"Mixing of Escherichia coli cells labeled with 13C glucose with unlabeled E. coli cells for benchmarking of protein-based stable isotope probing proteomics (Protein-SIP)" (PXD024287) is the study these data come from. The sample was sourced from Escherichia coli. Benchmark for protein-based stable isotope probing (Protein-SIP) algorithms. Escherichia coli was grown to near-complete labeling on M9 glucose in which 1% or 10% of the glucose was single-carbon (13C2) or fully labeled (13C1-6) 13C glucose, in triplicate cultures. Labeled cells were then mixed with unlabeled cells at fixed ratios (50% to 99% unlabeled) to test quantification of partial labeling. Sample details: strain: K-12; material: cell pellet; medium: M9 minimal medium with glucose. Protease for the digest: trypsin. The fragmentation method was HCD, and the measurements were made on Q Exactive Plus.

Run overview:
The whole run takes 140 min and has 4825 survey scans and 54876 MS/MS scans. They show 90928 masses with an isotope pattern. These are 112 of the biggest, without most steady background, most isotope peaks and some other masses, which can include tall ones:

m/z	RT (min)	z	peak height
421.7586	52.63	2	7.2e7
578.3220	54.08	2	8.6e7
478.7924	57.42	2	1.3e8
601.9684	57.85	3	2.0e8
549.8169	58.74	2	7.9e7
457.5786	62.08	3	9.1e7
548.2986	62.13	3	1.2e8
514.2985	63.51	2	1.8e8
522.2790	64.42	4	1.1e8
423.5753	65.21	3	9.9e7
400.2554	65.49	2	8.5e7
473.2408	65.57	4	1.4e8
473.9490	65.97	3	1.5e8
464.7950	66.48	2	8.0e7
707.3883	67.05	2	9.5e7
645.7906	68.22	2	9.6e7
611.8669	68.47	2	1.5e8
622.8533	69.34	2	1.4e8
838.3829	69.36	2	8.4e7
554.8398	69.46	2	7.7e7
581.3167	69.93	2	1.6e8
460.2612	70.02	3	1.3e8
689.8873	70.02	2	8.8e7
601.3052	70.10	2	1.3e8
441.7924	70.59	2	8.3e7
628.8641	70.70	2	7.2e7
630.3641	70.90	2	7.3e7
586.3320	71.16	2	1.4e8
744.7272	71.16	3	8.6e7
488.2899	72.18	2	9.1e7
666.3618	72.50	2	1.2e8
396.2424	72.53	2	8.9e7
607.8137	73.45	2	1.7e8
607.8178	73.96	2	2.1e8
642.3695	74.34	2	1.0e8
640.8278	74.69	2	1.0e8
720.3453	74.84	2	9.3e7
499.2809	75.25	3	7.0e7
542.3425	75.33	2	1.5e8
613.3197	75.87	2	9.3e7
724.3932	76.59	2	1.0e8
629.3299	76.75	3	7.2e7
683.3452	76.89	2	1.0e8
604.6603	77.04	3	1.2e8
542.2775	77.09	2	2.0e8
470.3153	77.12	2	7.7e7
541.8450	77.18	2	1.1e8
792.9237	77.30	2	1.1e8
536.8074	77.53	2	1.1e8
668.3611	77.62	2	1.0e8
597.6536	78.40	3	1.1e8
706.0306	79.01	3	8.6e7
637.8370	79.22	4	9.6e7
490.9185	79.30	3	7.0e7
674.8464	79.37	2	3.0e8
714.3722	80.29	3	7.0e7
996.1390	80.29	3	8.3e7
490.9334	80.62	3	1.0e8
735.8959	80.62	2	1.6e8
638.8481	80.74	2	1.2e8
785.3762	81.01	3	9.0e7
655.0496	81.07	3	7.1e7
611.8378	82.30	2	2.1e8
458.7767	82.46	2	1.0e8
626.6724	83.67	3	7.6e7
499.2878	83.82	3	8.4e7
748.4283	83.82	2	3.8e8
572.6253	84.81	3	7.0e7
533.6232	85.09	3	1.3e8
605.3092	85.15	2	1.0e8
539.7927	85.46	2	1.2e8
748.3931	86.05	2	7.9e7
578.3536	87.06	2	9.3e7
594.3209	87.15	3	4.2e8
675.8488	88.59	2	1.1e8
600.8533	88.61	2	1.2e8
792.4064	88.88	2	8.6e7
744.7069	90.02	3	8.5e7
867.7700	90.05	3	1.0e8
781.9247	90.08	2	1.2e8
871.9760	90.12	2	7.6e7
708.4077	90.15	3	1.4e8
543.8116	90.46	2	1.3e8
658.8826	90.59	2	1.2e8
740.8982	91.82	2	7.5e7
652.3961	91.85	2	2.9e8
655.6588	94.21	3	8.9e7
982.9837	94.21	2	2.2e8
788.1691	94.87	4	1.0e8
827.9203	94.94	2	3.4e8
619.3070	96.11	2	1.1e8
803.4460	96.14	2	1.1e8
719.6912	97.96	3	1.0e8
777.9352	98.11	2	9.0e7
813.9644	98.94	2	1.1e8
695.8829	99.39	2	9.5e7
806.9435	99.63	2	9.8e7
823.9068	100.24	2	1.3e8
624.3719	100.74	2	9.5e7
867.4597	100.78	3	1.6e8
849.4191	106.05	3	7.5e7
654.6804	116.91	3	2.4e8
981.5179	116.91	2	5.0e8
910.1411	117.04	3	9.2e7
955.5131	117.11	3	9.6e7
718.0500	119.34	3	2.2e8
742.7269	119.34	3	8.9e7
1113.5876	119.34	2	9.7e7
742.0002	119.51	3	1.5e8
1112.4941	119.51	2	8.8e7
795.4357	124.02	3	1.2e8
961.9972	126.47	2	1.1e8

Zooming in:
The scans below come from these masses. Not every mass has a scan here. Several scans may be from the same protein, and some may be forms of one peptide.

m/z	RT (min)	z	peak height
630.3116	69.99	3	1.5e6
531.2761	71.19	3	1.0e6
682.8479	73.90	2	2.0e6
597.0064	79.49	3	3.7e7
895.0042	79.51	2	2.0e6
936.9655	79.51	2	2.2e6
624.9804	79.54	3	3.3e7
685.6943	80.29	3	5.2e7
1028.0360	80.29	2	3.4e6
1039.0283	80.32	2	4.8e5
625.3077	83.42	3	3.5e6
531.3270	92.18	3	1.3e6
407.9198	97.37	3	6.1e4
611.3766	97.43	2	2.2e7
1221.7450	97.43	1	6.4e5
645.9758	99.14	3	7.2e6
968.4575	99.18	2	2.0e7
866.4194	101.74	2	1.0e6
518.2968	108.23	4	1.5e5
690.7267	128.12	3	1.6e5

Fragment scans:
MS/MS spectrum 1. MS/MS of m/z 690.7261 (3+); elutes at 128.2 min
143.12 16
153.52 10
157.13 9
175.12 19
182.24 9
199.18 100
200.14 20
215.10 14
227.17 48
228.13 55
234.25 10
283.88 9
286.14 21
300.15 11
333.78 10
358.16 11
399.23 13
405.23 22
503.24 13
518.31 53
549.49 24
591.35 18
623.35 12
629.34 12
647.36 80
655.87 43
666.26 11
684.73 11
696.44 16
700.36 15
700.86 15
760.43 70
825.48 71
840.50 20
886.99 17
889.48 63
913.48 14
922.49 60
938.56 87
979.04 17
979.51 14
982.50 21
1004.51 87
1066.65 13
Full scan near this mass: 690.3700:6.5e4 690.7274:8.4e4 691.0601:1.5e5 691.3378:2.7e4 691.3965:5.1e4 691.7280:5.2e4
Sequence: LLALREELKDELEIVMR, firm, 99%
Protein: Phospho-2-dehydro-3-deoxyheptonate aldolase, Phe-sensitive (aroG, P0AB92)
Peaks accounted for:
m/z 175.12: y1
m/z 199.18: a2
m/z 227.17: b2
m/z 405.23: y3
m/z 518.31: y4
m/z 591.35: b10(2+)
m/z 623.35: y10(2+)
m/z 629.34: y5-H2O
m/z 647.36: y5
m/z 655.87: b11(2+)
m/z 684.73: precursor-H2O(3+)
m/z 696.44: b6
m/z 760.43: y6
m/z 825.48: b7
m/z 886.99: y14(2+)
m/z 889.48: y7
m/z 913.48: y15-H2O(2+)
m/z 922.49: y15(2+)
m/z 938.56: b8
m/z 979.04: y16(2+)
m/z 1004.51: y8
m/z 1066.65: b9

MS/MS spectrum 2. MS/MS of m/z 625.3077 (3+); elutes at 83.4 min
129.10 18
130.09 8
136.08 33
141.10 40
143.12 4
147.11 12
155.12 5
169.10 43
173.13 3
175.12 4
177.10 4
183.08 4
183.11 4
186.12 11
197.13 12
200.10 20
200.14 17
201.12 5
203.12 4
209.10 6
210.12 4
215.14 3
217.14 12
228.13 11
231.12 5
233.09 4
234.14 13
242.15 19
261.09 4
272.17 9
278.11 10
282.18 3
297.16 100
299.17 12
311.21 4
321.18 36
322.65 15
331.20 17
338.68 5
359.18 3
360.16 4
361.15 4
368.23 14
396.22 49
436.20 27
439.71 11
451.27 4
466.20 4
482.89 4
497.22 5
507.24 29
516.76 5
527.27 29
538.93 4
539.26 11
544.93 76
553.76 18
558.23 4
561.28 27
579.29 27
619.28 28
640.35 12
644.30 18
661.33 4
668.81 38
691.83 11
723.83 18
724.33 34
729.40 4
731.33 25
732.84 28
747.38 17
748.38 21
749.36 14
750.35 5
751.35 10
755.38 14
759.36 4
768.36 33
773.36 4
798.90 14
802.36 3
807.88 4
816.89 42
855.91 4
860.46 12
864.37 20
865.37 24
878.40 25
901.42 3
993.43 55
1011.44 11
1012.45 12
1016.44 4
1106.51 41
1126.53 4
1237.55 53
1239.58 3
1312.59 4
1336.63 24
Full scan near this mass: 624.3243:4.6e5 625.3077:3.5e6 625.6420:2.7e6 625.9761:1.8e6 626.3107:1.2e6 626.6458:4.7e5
Sequence: AGLPAQVMIDFSHAN[Deamidated]SSK, firm, 99%
Protein: Phospho-2-dehydro-3-deoxyheptonate aldolase, Phe-sensitive (aroG, P0AB92)
Peaks accounted for:
m/z 129.10: y1-H2O
m/z 130.09: y1-NH3
m/z 141.10: internal-PA-CO
m/z 147.11: y1
m/z 169.10: internal-PA
m/z 200.10: internal-AQ
m/z 200.14: internal-QV-CO
m/z 203.12: internal-VM-CO
m/z 209.10: internal-HA
m/z 228.13: internal-QV
m/z 231.12: internal-VM
m/z 234.14: y2
m/z 242.15: b3
m/z 282.18: internal-LPA
m/z 297.16: internal-PAQ
m/z 299.17: internal-AQV
m/z 321.18: y3
m/z 322.65: y6(2+)
m/z 360.16: internal-MID
m/z 396.22: internal-PAQV
m/z 436.20: y4
m/z 439.71: y8(2+)
m/z 497.22: y9(2+)
m/z 507.24: y5
m/z 527.27: internal-PAQVM
m/z 544.93: y15(3+)
m/z 553.76: y10(2+)
m/z 619.28: y11(2+)
m/z 640.35: internal-PAQVMI
m/z 644.30: y6
m/z 668.81: y12(2+)
m/z 723.83: y13-H2O(2+)
m/z 724.33: y13-NH3(2+)
m/z 731.33: y7
m/z 732.84: y13(2+)
m/z 759.36: y14-H2O(2+)
m/z 768.36: y14(2+)
m/z 807.88: y15-H2O(2+)
m/z 816.89: y15(2+)
m/z 878.40: y8
m/z 993.43: y9
m/z 1106.51: y10
m/z 1237.55: y11
m/z 1336.63: y12

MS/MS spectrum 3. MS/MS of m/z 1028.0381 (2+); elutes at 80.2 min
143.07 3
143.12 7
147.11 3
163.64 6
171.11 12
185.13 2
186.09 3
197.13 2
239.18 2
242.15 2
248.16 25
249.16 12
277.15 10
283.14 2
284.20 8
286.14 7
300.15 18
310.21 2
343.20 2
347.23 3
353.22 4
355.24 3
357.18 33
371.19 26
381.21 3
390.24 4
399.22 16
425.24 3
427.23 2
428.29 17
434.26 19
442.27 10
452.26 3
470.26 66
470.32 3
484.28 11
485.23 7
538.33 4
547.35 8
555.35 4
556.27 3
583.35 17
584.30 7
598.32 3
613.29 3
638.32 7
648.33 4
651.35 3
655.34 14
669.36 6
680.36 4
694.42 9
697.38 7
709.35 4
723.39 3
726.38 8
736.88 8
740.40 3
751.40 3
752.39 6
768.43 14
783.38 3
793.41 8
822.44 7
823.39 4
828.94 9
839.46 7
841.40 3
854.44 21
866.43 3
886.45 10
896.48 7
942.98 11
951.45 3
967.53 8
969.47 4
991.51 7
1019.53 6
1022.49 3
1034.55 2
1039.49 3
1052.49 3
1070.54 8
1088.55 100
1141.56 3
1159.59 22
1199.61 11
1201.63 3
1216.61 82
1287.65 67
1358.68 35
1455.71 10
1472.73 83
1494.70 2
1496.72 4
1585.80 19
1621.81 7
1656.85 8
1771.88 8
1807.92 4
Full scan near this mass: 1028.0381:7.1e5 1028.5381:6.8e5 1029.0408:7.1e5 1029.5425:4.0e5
Sequence: VAIDAINAAGAPHC[Carbamidomethyl]FLSVTK, firm, 99%
Protein: Phospho-2-dehydro-3-deoxyheptonate aldolase, Phe-sensitive (aroG, P0AB92)
Peaks accounted for:
m/z 143.12: a2
m/z 147.11: y1
m/z 171.11: b2
m/z 185.13: internal-AI
m/z 186.09: internal-NA
m/z 248.16: y2
m/z 284.20: b3
m/z 300.15: internal-AID
m/z 347.23: y3
m/z 371.19: internal-AIDA
m/z 381.21: b4-H2O
m/z 399.22: b4
m/z 434.26: y4
m/z 442.27: a5
m/z 470.26: b5
m/z 547.35: y5
m/z 555.35: a6
m/z 583.35: b6
m/z 680.36: b7-NH3
m/z 694.42: y6
m/z 697.38: b7
m/z 736.88: y14(2+)
m/z 751.40: b8-NH3
m/z 768.43: b8
m/z 793.41: y15(2+)
m/z 822.44: b9-NH3
m/z 828.94: y16(2+)
m/z 839.46: b9
m/z 854.44: y7
m/z 886.45: y17(2+)
m/z 896.48: b10
m/z 942.98: y18(2+)
m/z 967.53: b11
m/z 991.51: y8
m/z 1019.53: precursor-NH3(2+)
m/z 1070.54: y9-H2O
m/z 1088.55: y9
m/z 1159.59: y10
m/z 1201.63: b13
m/z 1216.61: y11
m/z 1287.65: y12
m/z 1358.68: y13
m/z 1455.71: y14-NH3
m/z 1472.73: y14
m/z 1585.80: y15
m/z 1621.81: b16
m/z 1656.85: y16
m/z 1771.88: y17
m/z 1807.92: b18

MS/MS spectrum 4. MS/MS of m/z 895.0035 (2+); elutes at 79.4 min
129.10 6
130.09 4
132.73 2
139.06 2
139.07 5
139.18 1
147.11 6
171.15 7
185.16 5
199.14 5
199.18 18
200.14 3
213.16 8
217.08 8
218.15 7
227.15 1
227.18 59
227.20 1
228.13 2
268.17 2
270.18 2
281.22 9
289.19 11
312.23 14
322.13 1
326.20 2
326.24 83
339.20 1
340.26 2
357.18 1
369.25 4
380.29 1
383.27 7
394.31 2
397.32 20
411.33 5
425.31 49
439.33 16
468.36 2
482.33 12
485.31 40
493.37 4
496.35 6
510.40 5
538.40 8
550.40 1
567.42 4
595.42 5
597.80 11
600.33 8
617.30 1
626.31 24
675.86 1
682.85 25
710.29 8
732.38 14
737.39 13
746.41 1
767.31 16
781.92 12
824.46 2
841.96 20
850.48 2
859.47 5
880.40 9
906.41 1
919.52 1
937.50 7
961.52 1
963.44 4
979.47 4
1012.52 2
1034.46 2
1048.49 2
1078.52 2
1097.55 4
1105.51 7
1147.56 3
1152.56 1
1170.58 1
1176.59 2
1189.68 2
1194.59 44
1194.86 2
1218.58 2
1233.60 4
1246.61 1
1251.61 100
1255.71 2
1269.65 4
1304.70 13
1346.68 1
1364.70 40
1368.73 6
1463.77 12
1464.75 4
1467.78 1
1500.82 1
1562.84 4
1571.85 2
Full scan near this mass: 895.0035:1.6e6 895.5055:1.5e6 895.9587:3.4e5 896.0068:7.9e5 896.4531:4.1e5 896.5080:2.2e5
Sequence: LLVVIGPC[Carbamidomethyl]SIHDPVAAK, firm, 99%
Protein: Phospho-2-dehydro-3-deoxyheptonate aldolase, Phe-sensitive (aroG, P0AB92)
Peaks accounted for:
m/z 129.10: y1-H2O
m/z 130.09: y1-NH3
m/z 147.11: y1
m/z 171.15: internal-VV-CO
m/z 185.16: internal-LV-CO
m/z 199.14: internal-VV
m/z 199.18: a2
m/z 200.14: y2-H2O
m/z 213.16: internal-LV
m/z 218.15: y2
m/z 227.18: b2
m/z 268.17: internal-IGP
m/z 270.18: internal-VIG
m/z 289.19: y3
m/z 312.23: internal-LVV
m/z 326.24: b3
m/z 339.20: internal-PVAA
m/z 369.25: internal-VVIG
m/z 397.32: a4
m/z 425.31: b4
m/z 485.31: y5
m/z 510.40: a5
m/z 538.40: b5
m/z 567.42: a6
m/z 595.42: b6
m/z 597.80: y11(2+)
m/z 600.33: y6
m/z 617.30: y12-H2O(2+)
m/z 626.31: y12(2+)
m/z 682.85: y13(2+)
m/z 710.29: internal-PC[Carbamidomethyl]SIHD
m/z 732.38: y14(2+)
m/z 737.39: y7
m/z 781.92: y15(2+)
m/z 850.48: y8
m/z 937.50: y9
m/z 1176.59: y11-H2O
m/z 1189.68: b11
m/z 1194.59: y11
m/z 1233.60: y12-H2O
m/z 1251.61: y12
m/z 1304.70: b12
m/z 1346.68: y13-H2O
m/z 1364.70: y13
m/z 1463.77: y14
m/z 1500.82: b14
m/z 1562.84: y15
m/z 1571.85: b15

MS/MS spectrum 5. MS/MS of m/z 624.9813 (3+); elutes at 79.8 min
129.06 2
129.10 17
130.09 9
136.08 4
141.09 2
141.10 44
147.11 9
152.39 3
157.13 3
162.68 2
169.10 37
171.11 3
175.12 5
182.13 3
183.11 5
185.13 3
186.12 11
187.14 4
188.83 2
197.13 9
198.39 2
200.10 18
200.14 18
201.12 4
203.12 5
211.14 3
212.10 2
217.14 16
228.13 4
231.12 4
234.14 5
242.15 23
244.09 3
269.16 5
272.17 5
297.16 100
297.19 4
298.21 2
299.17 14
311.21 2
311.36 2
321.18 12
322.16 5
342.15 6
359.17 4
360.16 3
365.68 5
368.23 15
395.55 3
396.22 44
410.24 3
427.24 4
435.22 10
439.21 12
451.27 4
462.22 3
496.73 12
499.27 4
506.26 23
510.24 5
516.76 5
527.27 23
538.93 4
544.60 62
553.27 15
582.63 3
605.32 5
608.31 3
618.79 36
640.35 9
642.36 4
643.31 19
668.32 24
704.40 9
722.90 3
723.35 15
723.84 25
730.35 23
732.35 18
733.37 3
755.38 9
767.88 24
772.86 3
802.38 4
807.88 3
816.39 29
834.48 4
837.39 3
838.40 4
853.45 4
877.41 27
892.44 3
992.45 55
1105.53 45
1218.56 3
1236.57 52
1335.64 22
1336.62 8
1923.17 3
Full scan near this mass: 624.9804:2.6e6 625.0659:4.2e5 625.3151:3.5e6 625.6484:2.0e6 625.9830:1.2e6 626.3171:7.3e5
Compared with scan 2, the neutral mass is about 0.98 Da lighter. Shared peaks include scan 2's b3, y1, y2 and y3. Shifted by that mass, divided by the ion's charge: scan 2's y4 to 435.22, y5 to 506.26, y6 to 643.31, y6(2+) to 322.16, y7 to 730.35.
Sequence: AGLPAQVMIDFSHANSSK, firm, 99%
Protein: Phospho-2-dehydro-3-deoxyheptonate aldolase, Phe-sensitive (aroG, P0AB92)
Peaks accounted for:
m/z 129.06: b2
m/z 129.10: y1-H2O
m/z 130.09: y1-NH3
m/z 141.10: internal-PA-CO
m/z 147.11: y1
m/z 169.10: internal-PA
m/z 171.11: internal-GL
m/z 200.10: internal-AQ
m/z 200.14: internal-QV-CO
m/z 203.12: internal-VM-CO
m/z 211.14: internal-LP
m/z 228.13: internal-QV
m/z 231.12: internal-VM
m/z 234.14: y2
m/z 242.15: b3
m/z 297.16: internal-PAQ
m/z 299.17: internal-AQV
m/z 321.18: y3
m/z 322.16: y6(2+)
m/z 359.17: internal-QVM
m/z 360.16: internal-MID
m/z 365.68: y7(2+)
m/z 396.22: internal-PAQV
m/z 410.24: b5
m/z 435.22: y4
m/z 439.21: y8(2+)
m/z 496.73: y9(2+)
m/z 506.26: y5
m/z 527.27: internal-PAQVM
m/z 544.60: y15(3+)
m/z 553.27: y10(2+)
m/z 618.79: y11(2+)
m/z 640.35: internal-PAQVMI
m/z 643.31: y6
m/z 668.32: y12(2+)
m/z 723.35: y13-H2O(2+)
m/z 723.84: y13-NH3(2+)
m/z 730.35: y7
m/z 732.35: y13(2+)
m/z 767.88: y14(2+)
m/z 807.88: y15-NH3(2+)
m/z 816.39: y15(2+)
m/z 877.41: y8
m/z 892.44: y17-H2O(2+)
m/z 992.45: y9
m/z 1105.53: y10
m/z 1218.56: y11-H2O
m/z 1236.57: y11
m/z 1335.64: y12

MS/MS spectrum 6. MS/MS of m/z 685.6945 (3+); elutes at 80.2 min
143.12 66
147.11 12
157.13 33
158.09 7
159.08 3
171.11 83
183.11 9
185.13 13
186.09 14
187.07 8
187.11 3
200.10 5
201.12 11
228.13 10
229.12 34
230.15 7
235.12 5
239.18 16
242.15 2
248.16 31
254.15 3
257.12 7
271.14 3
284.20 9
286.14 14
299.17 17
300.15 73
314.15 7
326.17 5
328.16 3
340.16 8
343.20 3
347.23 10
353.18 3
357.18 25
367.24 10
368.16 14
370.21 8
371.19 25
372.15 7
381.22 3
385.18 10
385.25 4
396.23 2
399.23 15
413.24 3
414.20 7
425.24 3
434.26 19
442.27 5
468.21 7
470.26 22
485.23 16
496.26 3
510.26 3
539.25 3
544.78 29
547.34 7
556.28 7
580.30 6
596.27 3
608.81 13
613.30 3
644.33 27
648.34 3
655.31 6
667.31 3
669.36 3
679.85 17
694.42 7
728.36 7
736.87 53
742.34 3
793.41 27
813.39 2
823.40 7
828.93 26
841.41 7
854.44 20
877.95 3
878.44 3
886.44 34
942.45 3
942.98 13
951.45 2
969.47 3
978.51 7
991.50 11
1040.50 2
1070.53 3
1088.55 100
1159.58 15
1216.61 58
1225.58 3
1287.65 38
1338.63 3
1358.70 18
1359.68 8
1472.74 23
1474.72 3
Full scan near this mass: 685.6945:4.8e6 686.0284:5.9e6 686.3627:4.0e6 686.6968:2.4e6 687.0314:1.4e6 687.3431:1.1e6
The same neutral mass as scan 3, at another charge and at about the same time. The peaks in common include scan 3's y12, y13, y14, y14(2+), y15(2+), y16(2+), y17(2+) and y18(2+).
Sequence: VAIDAINAAGAPHC[Carbamidomethyl]FLSVTK, firm, 99%
Protein: Phospho-2-dehydro-3-deoxyheptonate aldolase, Phe-sensitive (aroG, P0AB92)
Peaks accounted for:
m/z 143.12: a2
m/z 147.11: y1
m/z 157.13: internal-AI-CO
m/z 158.09: internal-NA-CO
m/z 159.08: internal-DA-CO
m/z 171.11: b2
m/z 183.11: internal-LS-H2O
m/z 185.13: internal-AI
m/z 186.09: internal-NA
m/z 187.07: internal-DA
m/z 187.11: internal-SV
m/z 200.10: internal-AAG
m/z 201.12: internal-LS
m/z 228.13: internal-IN
m/z 229.12: internal-ID
m/z 230.15: y2-H2O
m/z 235.12: internal-PH
m/z 248.16: y2
m/z 257.12: internal-NAA
m/z 271.14: internal-AAGA
m/z 284.20: b3
m/z 299.17: internal-AIN
m/z 300.15: internal-AID
m/z 314.15: internal-NAAG
m/z 347.23: y3
m/z 370.21: internal-AINA
m/z 371.19: internal-AIDA
m/z 381.22: b4-H2O
m/z 399.23: b4
m/z 413.24: internal-IDAI
m/z 414.20: internal-DAIN
m/z 434.26: y4
m/z 470.26: b5
m/z 496.26: y8(2+)
m/z 544.78: y9(2+)
m/z 547.34: y5
m/z 580.30: y10(2+)
m/z 608.81: y11(2+)
m/z 644.33: y12(2+)
m/z 679.85: y13(2+)
m/z 694.42: y6
m/z 728.36: y14-NH3(2+)
m/z 736.87: y14(2+)
m/z 793.41: y15(2+)
m/z 828.93: y16(2+)
m/z 854.44: y7
m/z 886.44: y17(2+)
m/z 942.98: y18(2+)
m/z 978.51: y19(2+)
m/z 991.50: y8
m/z 1070.53: y9-H2O
m/z 1088.55: y9
m/z 1216.61: y11
m/z 1287.65: y12
m/z 1358.70: y13
m/z 1472.74: y14

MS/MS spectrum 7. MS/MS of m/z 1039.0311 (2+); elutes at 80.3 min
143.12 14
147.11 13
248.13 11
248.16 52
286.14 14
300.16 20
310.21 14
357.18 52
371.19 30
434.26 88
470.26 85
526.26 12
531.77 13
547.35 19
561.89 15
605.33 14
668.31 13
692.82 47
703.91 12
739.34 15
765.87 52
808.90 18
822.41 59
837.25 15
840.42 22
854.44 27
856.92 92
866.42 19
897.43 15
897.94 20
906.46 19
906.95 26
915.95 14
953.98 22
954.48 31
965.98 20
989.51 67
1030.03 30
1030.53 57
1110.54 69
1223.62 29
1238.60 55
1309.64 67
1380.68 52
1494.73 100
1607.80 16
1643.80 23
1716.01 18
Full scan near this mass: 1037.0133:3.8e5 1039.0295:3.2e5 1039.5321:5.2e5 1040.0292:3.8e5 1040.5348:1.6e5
Sequence: unidentified

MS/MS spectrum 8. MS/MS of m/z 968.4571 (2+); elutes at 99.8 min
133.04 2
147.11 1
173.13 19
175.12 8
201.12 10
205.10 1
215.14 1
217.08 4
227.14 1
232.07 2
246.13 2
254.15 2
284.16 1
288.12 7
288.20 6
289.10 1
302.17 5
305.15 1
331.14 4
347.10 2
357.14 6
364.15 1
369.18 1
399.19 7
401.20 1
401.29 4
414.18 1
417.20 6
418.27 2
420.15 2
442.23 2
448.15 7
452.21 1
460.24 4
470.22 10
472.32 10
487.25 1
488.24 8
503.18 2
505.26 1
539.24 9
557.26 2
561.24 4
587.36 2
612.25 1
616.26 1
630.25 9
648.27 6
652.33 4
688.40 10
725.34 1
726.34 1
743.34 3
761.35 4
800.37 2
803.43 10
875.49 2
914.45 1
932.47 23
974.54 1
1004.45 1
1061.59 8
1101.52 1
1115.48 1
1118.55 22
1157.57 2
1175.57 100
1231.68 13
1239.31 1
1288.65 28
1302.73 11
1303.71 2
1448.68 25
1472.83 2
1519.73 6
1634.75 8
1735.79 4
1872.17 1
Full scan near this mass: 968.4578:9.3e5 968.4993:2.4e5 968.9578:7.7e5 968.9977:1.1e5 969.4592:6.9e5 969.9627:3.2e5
Sequence: SITDAC[Carbamidomethyl]IGWEDTDALLR, firm, 99%
Protein: Phospho-2-dehydro-3-deoxyheptonate aldolase, Phe-sensitive (aroG, P0AB92)
Peaks accounted for:
m/z 133.04: Imm-C(cam)
m/z 173.13: a2
m/z 175.12: y1
m/z 201.12: b2
m/z 215.14: internal-IT
m/z 217.08: internal-TD
m/z 232.07: internal-AC[Carbamidomethyl]
m/z 284.16: b3-H2O
m/z 288.12: internal-TDA
m/z 288.20: y2
m/z 302.17: b3
m/z 331.14: internal-C[Carbamidomethyl]IG
m/z 347.10: internal-DAC[Carbamidomethyl]
m/z 399.19: b4-H2O
m/z 401.20: internal-ITDA
m/z 401.29: y3
m/z 417.20: b4
m/z 448.15: internal-TDAC[Carbamidomethyl]
m/z 460.24: a5
m/z 470.22: b5-H2O
m/z 472.32: y4
m/z 488.24: b5
m/z 587.36: y5
m/z 630.25: b6-H2O
m/z 648.27: b6
m/z 688.40: y6
m/z 743.34: b7-H2O
m/z 761.35: b7
m/z 800.37: b8-H2O
m/z 803.43: y7
m/z 914.45: y8-H2O
m/z 932.47: y8
m/z 1004.45: b9
m/z 1101.52: y9-NH3
m/z 1115.48: b10-H2O
m/z 1118.55: y9
m/z 1157.57: y10-H2O
m/z 1175.57: y10
m/z 1288.65: y11
m/z 1448.68: y12
m/z 1519.73: y13
m/z 1634.75: y14
m/z 1735.79: y15

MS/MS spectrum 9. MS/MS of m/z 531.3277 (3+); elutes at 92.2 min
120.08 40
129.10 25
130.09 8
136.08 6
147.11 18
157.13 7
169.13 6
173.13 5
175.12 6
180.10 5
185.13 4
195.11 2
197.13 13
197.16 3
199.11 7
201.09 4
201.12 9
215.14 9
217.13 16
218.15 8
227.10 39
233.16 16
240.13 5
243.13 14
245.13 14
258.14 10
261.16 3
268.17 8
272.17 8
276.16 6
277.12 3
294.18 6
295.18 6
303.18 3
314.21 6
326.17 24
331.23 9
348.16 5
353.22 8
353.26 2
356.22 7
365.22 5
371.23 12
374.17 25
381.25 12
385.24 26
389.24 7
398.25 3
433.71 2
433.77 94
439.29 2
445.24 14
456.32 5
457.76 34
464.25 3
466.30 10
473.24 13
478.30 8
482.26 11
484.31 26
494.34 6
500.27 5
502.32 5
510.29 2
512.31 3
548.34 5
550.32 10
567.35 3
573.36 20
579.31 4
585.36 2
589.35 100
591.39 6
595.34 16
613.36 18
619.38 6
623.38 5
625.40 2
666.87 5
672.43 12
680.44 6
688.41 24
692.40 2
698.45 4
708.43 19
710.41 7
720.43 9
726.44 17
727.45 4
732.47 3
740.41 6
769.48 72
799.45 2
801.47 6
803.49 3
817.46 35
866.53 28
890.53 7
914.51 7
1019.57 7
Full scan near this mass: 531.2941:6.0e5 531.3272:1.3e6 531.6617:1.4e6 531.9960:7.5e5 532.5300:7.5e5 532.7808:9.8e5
Sequence: EIKELLPPVALLEK, firm, 99%
Protein: Phospho-2-dehydro-3-deoxyheptonate aldolase, Phe-sensitive (aroG, P0AB92)
Peaks accounted for:
m/z 129.10: y1-H2O
m/z 130.09: y1-NH3
m/z 147.11: y1
m/z 215.14: a2
m/z 243.13: b2
m/z 258.14: y2-H2O
m/z 268.17: internal-PVA
m/z 276.16: y2
m/z 294.18: internal-PPV
m/z 353.22: b3-H2O
m/z 356.22: internal-ELL
m/z 365.22: internal-PPVA
m/z 371.23: b3
m/z 381.25: internal-PVAL
m/z 385.24: y7(2+)
m/z 389.24: y3
m/z 433.77: y8(2+)
m/z 478.30: internal-PPVAL
m/z 482.26: b4-H2O
m/z 484.31: y4-H2O
m/z 494.34: internal-PVALL
m/z 500.27: b4
m/z 502.32: y4
m/z 573.36: y5
m/z 585.36: a5
m/z 591.39: internal-PPVALL
m/z 595.34: b5-H2O
m/z 613.36: b5
m/z 623.38: internal-PVALLE
m/z 672.43: y6
m/z 698.45: a6
m/z 708.43: b6-H2O
m/z 726.44: b6
m/z 769.48: y7
m/z 866.53: y8

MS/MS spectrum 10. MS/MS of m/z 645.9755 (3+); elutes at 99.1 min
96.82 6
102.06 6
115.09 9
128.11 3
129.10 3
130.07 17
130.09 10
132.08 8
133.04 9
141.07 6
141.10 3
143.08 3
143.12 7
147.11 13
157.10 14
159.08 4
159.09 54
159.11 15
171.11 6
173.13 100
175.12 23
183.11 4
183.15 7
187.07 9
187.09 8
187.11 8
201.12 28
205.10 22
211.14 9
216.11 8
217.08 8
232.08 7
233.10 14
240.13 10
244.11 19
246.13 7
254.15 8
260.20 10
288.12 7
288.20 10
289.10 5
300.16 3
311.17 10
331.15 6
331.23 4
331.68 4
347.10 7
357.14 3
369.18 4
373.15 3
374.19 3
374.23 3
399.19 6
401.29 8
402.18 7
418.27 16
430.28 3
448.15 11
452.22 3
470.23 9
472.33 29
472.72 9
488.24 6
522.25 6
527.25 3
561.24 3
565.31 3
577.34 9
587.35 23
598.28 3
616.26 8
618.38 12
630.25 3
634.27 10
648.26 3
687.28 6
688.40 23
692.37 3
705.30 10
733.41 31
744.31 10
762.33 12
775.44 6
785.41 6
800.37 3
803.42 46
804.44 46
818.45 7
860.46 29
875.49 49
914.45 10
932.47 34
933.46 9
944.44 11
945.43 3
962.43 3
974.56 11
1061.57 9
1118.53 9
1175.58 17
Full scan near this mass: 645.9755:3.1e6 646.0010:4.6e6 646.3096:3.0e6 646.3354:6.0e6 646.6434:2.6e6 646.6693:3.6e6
The same neutral mass as scan 8, at another charge. Shared peaks include that scan's y3, y4, y5, y6, y7, y8, y9 and y10.
Sequence: SITDAC[Carbamidomethyl]IGWEDTDALLR, firm, 99%
Protein: Phospho-2-dehydro-3-deoxyheptonate aldolase, Phe-sensitive (aroG, P0AB92)
Peaks accounted for:
m/z 102.06: Imm-E
m/z 133.04: Imm-C(cam)
m/z 159.09: Imm-W
m/z 173.13: a2
m/z 175.12: y1
m/z 183.11: b2-H2O
m/z 201.12: b2
m/z 288.12: internal-TDA
m/z 288.20: y2
m/z 300.16: internal-DAL
m/z 331.15: internal-C[Carbamidomethyl]IG
m/z 347.10: internal-DAC[Carbamidomethyl]
m/z 373.15: internal-GWE
m/z 399.19: b4-H2O
m/z 401.29: y3
m/z 402.18: internal-AC[Carbamidomethyl]IG
m/z 448.15: internal-TDAC[Carbamidomethyl]
m/z 470.23: b5-H2O
m/z 472.33: y4
m/z 488.24: b5
m/z 587.35: y5
m/z 630.25: b6-H2O
m/z 648.26: b6
m/z 688.40: y6
m/z 785.41: y7-H2O
m/z 800.37: b8-H2O
m/z 803.42: y7
m/z 914.45: y8-H2O
m/z 932.47: y8
m/z 1118.53: y9
m/z 1175.58: y10
Likely interfering peptide: TMAC[Carbamidomethyl]GIAGLSVAADSLSAIK [z=3] - y1 147.11, b2 233.10, y2 260.20, y3 331.23, y4 418.27, y6 618.38, b6 634.27, y7 733.41, b8 762.33, y8 804.44, y9 875.49, y10 974.56

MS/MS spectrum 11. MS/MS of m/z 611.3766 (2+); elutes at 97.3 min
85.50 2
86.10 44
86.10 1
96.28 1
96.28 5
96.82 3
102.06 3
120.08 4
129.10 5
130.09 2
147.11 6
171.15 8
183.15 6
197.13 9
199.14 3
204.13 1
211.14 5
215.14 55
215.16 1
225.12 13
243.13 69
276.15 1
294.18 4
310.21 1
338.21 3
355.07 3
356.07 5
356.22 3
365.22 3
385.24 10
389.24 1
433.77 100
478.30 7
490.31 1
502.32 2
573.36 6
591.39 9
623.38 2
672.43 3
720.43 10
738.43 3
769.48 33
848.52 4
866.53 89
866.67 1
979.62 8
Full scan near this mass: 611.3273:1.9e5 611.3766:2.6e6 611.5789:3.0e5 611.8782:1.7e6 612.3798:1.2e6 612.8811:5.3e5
Compared with scan 9, the neutral mass is about 370.22 Da lighter. Recurring here: that scan's y3, y4, y5, y6, y7, y7(2+), y8 and y8(2+). Shifted by that mass: scan 9's b6 to 356.22 (b3 here).
Sequence: ELLPPVALLEK, firm, 99%
Protein: Phospho-2-dehydro-3-deoxyheptonate aldolase, Phe-sensitive (aroG, P0AB92)
Peaks accounted for:
m/z 86.10: Imm-L/I
m/z 102.06: a1
m/z 129.10: y1-H2O
m/z 130.09: y1-NH3
m/z 147.11: y1
m/z 183.15: internal-LP-CO
m/z 197.13: internal-PV
m/z 211.14: internal-LP
m/z 215.14: a2
m/z 225.12: b2-H2O
m/z 243.13: b2
m/z 276.15: y2
m/z 294.18: internal-PPV
m/z 338.21: b3-H2O
m/z 356.22: b3
m/z 365.22: internal-PPVA
m/z 385.24: y7(2+)
m/z 389.24: y3
m/z 433.77: y8(2+)
m/z 478.30: internal-PPVAL
m/z 490.31: y9(2+)
m/z 502.32: y4
m/z 573.36: y5
m/z 591.39: internal-PPVALL
m/z 623.38: internal-PVALLE
m/z 672.43: y6
m/z 720.43: b7
m/z 769.48: y7
m/z 848.52: y8-H2O
m/z 866.53: y8
m/z 979.62: y9

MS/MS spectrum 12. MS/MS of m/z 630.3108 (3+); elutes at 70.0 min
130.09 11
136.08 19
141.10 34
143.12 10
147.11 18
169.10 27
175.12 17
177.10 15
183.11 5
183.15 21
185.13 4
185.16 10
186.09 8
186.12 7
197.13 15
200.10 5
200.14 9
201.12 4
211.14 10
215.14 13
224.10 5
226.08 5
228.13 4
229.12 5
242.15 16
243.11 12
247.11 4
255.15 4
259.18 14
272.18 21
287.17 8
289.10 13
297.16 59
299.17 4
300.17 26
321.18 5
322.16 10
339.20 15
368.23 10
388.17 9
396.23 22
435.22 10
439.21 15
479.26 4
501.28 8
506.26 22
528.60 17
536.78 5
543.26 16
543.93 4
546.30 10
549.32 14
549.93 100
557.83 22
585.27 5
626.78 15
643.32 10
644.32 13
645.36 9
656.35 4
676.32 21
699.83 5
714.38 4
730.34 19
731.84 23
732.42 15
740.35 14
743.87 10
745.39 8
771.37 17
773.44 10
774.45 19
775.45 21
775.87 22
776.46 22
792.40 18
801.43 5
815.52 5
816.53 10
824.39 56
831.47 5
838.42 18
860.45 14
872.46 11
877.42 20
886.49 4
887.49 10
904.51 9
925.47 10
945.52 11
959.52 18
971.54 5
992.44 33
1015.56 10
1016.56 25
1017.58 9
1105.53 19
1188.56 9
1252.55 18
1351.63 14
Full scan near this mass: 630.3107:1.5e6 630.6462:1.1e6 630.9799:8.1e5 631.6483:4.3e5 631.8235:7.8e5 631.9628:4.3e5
Compared with scan 5, the neutral mass is about 15.99 Da heavier. The peaks in common include scan 5's y5, y6, y6(2+), y7, y8, y8(2+), y9 and y10. Shifted by that mass, divided by the ion's charge: scan 5's y11 to 1252.55, y11(2+) to 626.78, y12 to 1351.63, y12(2+) to 676.32, y13(2+) to 740.35.
Sequence: AGLPAQVM[Oxidation]IDFSHANSSK, firm, 99%
Protein: Phospho-2-dehydro-3-deoxyheptonate aldolase, Phe-sensitive (aroG, P0AB92)
Peaks accounted for:
m/z 130.09: y1-NH3
m/z 147.11: y1
m/z 242.15: b3
m/z 297.16: internal-PAQ
m/z 299.17: internal-AQV
m/z 321.18: y3
m/z 322.16: y6(2+)
m/z 339.20: b4
m/z 396.23: internal-PAQV
m/z 435.22: y4
m/z 439.21: y8(2+)
m/z 506.26: y5
m/z 543.26: internal-PAQVM[Oxidation]
m/z 549.93: y15(3+)
m/z 626.78: y11(2+)
m/z 643.32: y6
m/z 644.32: y12-CH4SO(2+)
m/z 656.35: internal-PAQVM[Oxidation]I
m/z 676.32: y12(2+)
m/z 730.34: y7
m/z 731.84: y13-NH3(2+)
m/z 740.35: y13(2+)
m/z 743.87: y14-CH4SO(2+)
m/z 775.87: y14(2+)
m/z 792.40: y15-CH4SO(2+)
m/z 824.39: y15(2+)
m/z 877.42: y8
m/z 992.44: y9
m/z 1105.53: y10
m/z 1188.56: y11-CH4SO
m/z 1252.55: y11
m/z 1351.63: y12

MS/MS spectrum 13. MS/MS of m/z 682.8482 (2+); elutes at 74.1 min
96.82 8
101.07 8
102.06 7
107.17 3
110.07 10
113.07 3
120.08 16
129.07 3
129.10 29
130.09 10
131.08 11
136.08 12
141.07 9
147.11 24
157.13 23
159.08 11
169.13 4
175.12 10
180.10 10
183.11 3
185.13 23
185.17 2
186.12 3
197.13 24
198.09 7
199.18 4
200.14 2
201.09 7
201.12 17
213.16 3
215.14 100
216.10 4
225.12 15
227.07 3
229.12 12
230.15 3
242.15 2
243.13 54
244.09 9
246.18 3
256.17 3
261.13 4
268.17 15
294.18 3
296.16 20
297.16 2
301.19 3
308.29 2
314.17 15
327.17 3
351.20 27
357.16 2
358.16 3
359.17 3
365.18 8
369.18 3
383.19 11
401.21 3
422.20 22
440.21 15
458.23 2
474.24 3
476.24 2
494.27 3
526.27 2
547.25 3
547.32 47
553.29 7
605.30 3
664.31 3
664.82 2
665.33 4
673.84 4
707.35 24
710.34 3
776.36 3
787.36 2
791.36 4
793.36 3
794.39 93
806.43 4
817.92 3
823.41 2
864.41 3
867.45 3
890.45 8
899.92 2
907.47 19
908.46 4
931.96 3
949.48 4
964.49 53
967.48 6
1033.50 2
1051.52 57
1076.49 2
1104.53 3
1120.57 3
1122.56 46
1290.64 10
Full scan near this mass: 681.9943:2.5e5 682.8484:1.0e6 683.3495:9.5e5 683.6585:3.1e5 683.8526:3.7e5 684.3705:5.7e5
Sequence: ELASGLSC[Carbamidomethyl]PVGFK, firm, 99%
Protein: Phospho-2-dehydro-3-deoxyheptonate aldolase, Phe-sensitive (aroG, P0AB92)
Peaks accounted for:
m/z 102.06: a1
m/z 120.08: Imm-F
m/z 129.10: y1-H2O
m/z 130.09: y1-NH3
m/z 131.08: internal-AS-CO
m/z 141.07: internal-AS-H2O
m/z 147.11: y1
m/z 157.13: internal-LA-CO
m/z 159.08: internal-AS
m/z 169.13: internal-PV-CO
m/z 183.11: internal-LS-H2O
m/z 185.13: internal-LA
m/z 197.13: internal-PV
m/z 198.09: internal-ASG-H2O
m/z 201.12: internal-LS
m/z 215.14: a2
m/z 216.10: internal-ASG
m/z 225.12: b2-H2O
m/z 243.13: b2
m/z 294.18: y2
m/z 296.16: b3-H2O
m/z 314.17: b3
m/z 351.20: y3
m/z 357.16: internal-C[Carbamidomethyl]PV
m/z 383.19: b4-H2O
m/z 401.21: b4
m/z 440.21: b5-H2O
m/z 458.23: b5
m/z 474.24: y9-NH3(2+)
m/z 526.27: y10(2+)
m/z 547.32: y5
m/z 553.29: b6-H2O
m/z 673.84: precursor-H2O(2+)
m/z 707.35: y6
m/z 794.39: y7
m/z 890.45: y8-NH3
m/z 907.47: y8
m/z 964.49: y9
m/z 1033.50: y10-H2O
m/z 1051.52: y10
m/z 1122.56: y11

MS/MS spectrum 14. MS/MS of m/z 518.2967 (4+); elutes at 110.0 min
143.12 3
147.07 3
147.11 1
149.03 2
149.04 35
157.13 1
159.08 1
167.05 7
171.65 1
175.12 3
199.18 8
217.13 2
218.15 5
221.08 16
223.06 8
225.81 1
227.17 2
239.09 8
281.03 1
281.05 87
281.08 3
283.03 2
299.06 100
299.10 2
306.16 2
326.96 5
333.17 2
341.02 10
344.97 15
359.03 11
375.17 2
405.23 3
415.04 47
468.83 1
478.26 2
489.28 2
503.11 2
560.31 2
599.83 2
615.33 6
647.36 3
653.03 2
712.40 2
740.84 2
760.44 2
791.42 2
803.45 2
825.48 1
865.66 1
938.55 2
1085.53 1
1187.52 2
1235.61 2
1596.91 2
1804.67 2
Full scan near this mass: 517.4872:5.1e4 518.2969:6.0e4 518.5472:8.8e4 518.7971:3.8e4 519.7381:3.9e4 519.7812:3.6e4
Same neutral mass as scan 1, in a different charge state, but 18 min earlier. The peaks in common include scan 1's b2, b7, b8, y1, y3, y5 and y6.
Sequence: LLALREELKDELEIVMR, good, 90%
Protein: Phospho-2-dehydro-3-deoxyheptonate aldolase, Phe-sensitive (aroG, P0AB92)
Peaks accounted for:
m/z 175.12: y1
m/z 199.18: a2
m/z 227.17: b2
m/z 306.16: y2
m/z 405.23: y3
m/z 615.33: y15(3+)
m/z 647.36: y5
m/z 653.03: y16(3+)
m/z 712.40: b12(2+)
m/z 760.44: y6
m/z 825.48: b7
m/z 938.55: b8

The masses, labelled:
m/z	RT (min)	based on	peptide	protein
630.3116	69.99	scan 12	AGLPAQVM[Oxidation]IDFSHANSSK	aroG
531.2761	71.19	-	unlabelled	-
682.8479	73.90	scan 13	ELASGLSC[Carbamidomethyl]PVGFK	aroG
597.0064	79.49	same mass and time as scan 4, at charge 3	LLVVIGPC[Carbamidomethyl]SIHDPVAAK	aroG
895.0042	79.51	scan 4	LLVVIGPC[Carbamidomethyl]SIHDPVAAK	aroG
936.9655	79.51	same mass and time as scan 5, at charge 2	AGLPAQVMIDFSHANSSK	aroG
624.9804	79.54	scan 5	AGLPAQVMIDFSHANSSK	aroG
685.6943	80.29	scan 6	VAIDAINAAGAPHC[Carbamidomethyl]FLSVTK	aroG
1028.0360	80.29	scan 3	VAIDAINAAGAPHC[Carbamidomethyl]FLSVTK	aroG
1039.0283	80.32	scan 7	unlabelled	-
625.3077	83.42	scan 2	AGLPAQVMIDFSHAN[Deamidated]SSK	aroG
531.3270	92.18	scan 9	EIKELLPPVALLEK	aroG
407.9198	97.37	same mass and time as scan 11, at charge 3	ELLPPVALLEK	aroG
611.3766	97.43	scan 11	ELLPPVALLEK	aroG
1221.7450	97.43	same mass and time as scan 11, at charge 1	ELLPPVALLEK	aroG
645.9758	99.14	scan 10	SITDAC[Carbamidomethyl]IGWEDTDALLR	aroG
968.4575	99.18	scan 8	SITDAC[Carbamidomethyl]IGWEDTDALLR	aroG
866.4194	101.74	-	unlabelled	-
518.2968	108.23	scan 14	LLALREELKDELEIVMR	aroG
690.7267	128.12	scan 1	LLALREELKDELEIVMR	aroG

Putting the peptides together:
- Scans 1, 2, 3, 4, 5, 6, 8, 9, 10, 11, 12, 13 and 14: 8 peptides of Phospho-2-dehydro-3-deoxyheptonate aldolase, Phe-sensitive (aroG, P0AB92). These scans cover residues 12-25, 54-70, 76-92, 174-186, 195-214, 256-273 and 323-339 of its 350 residues.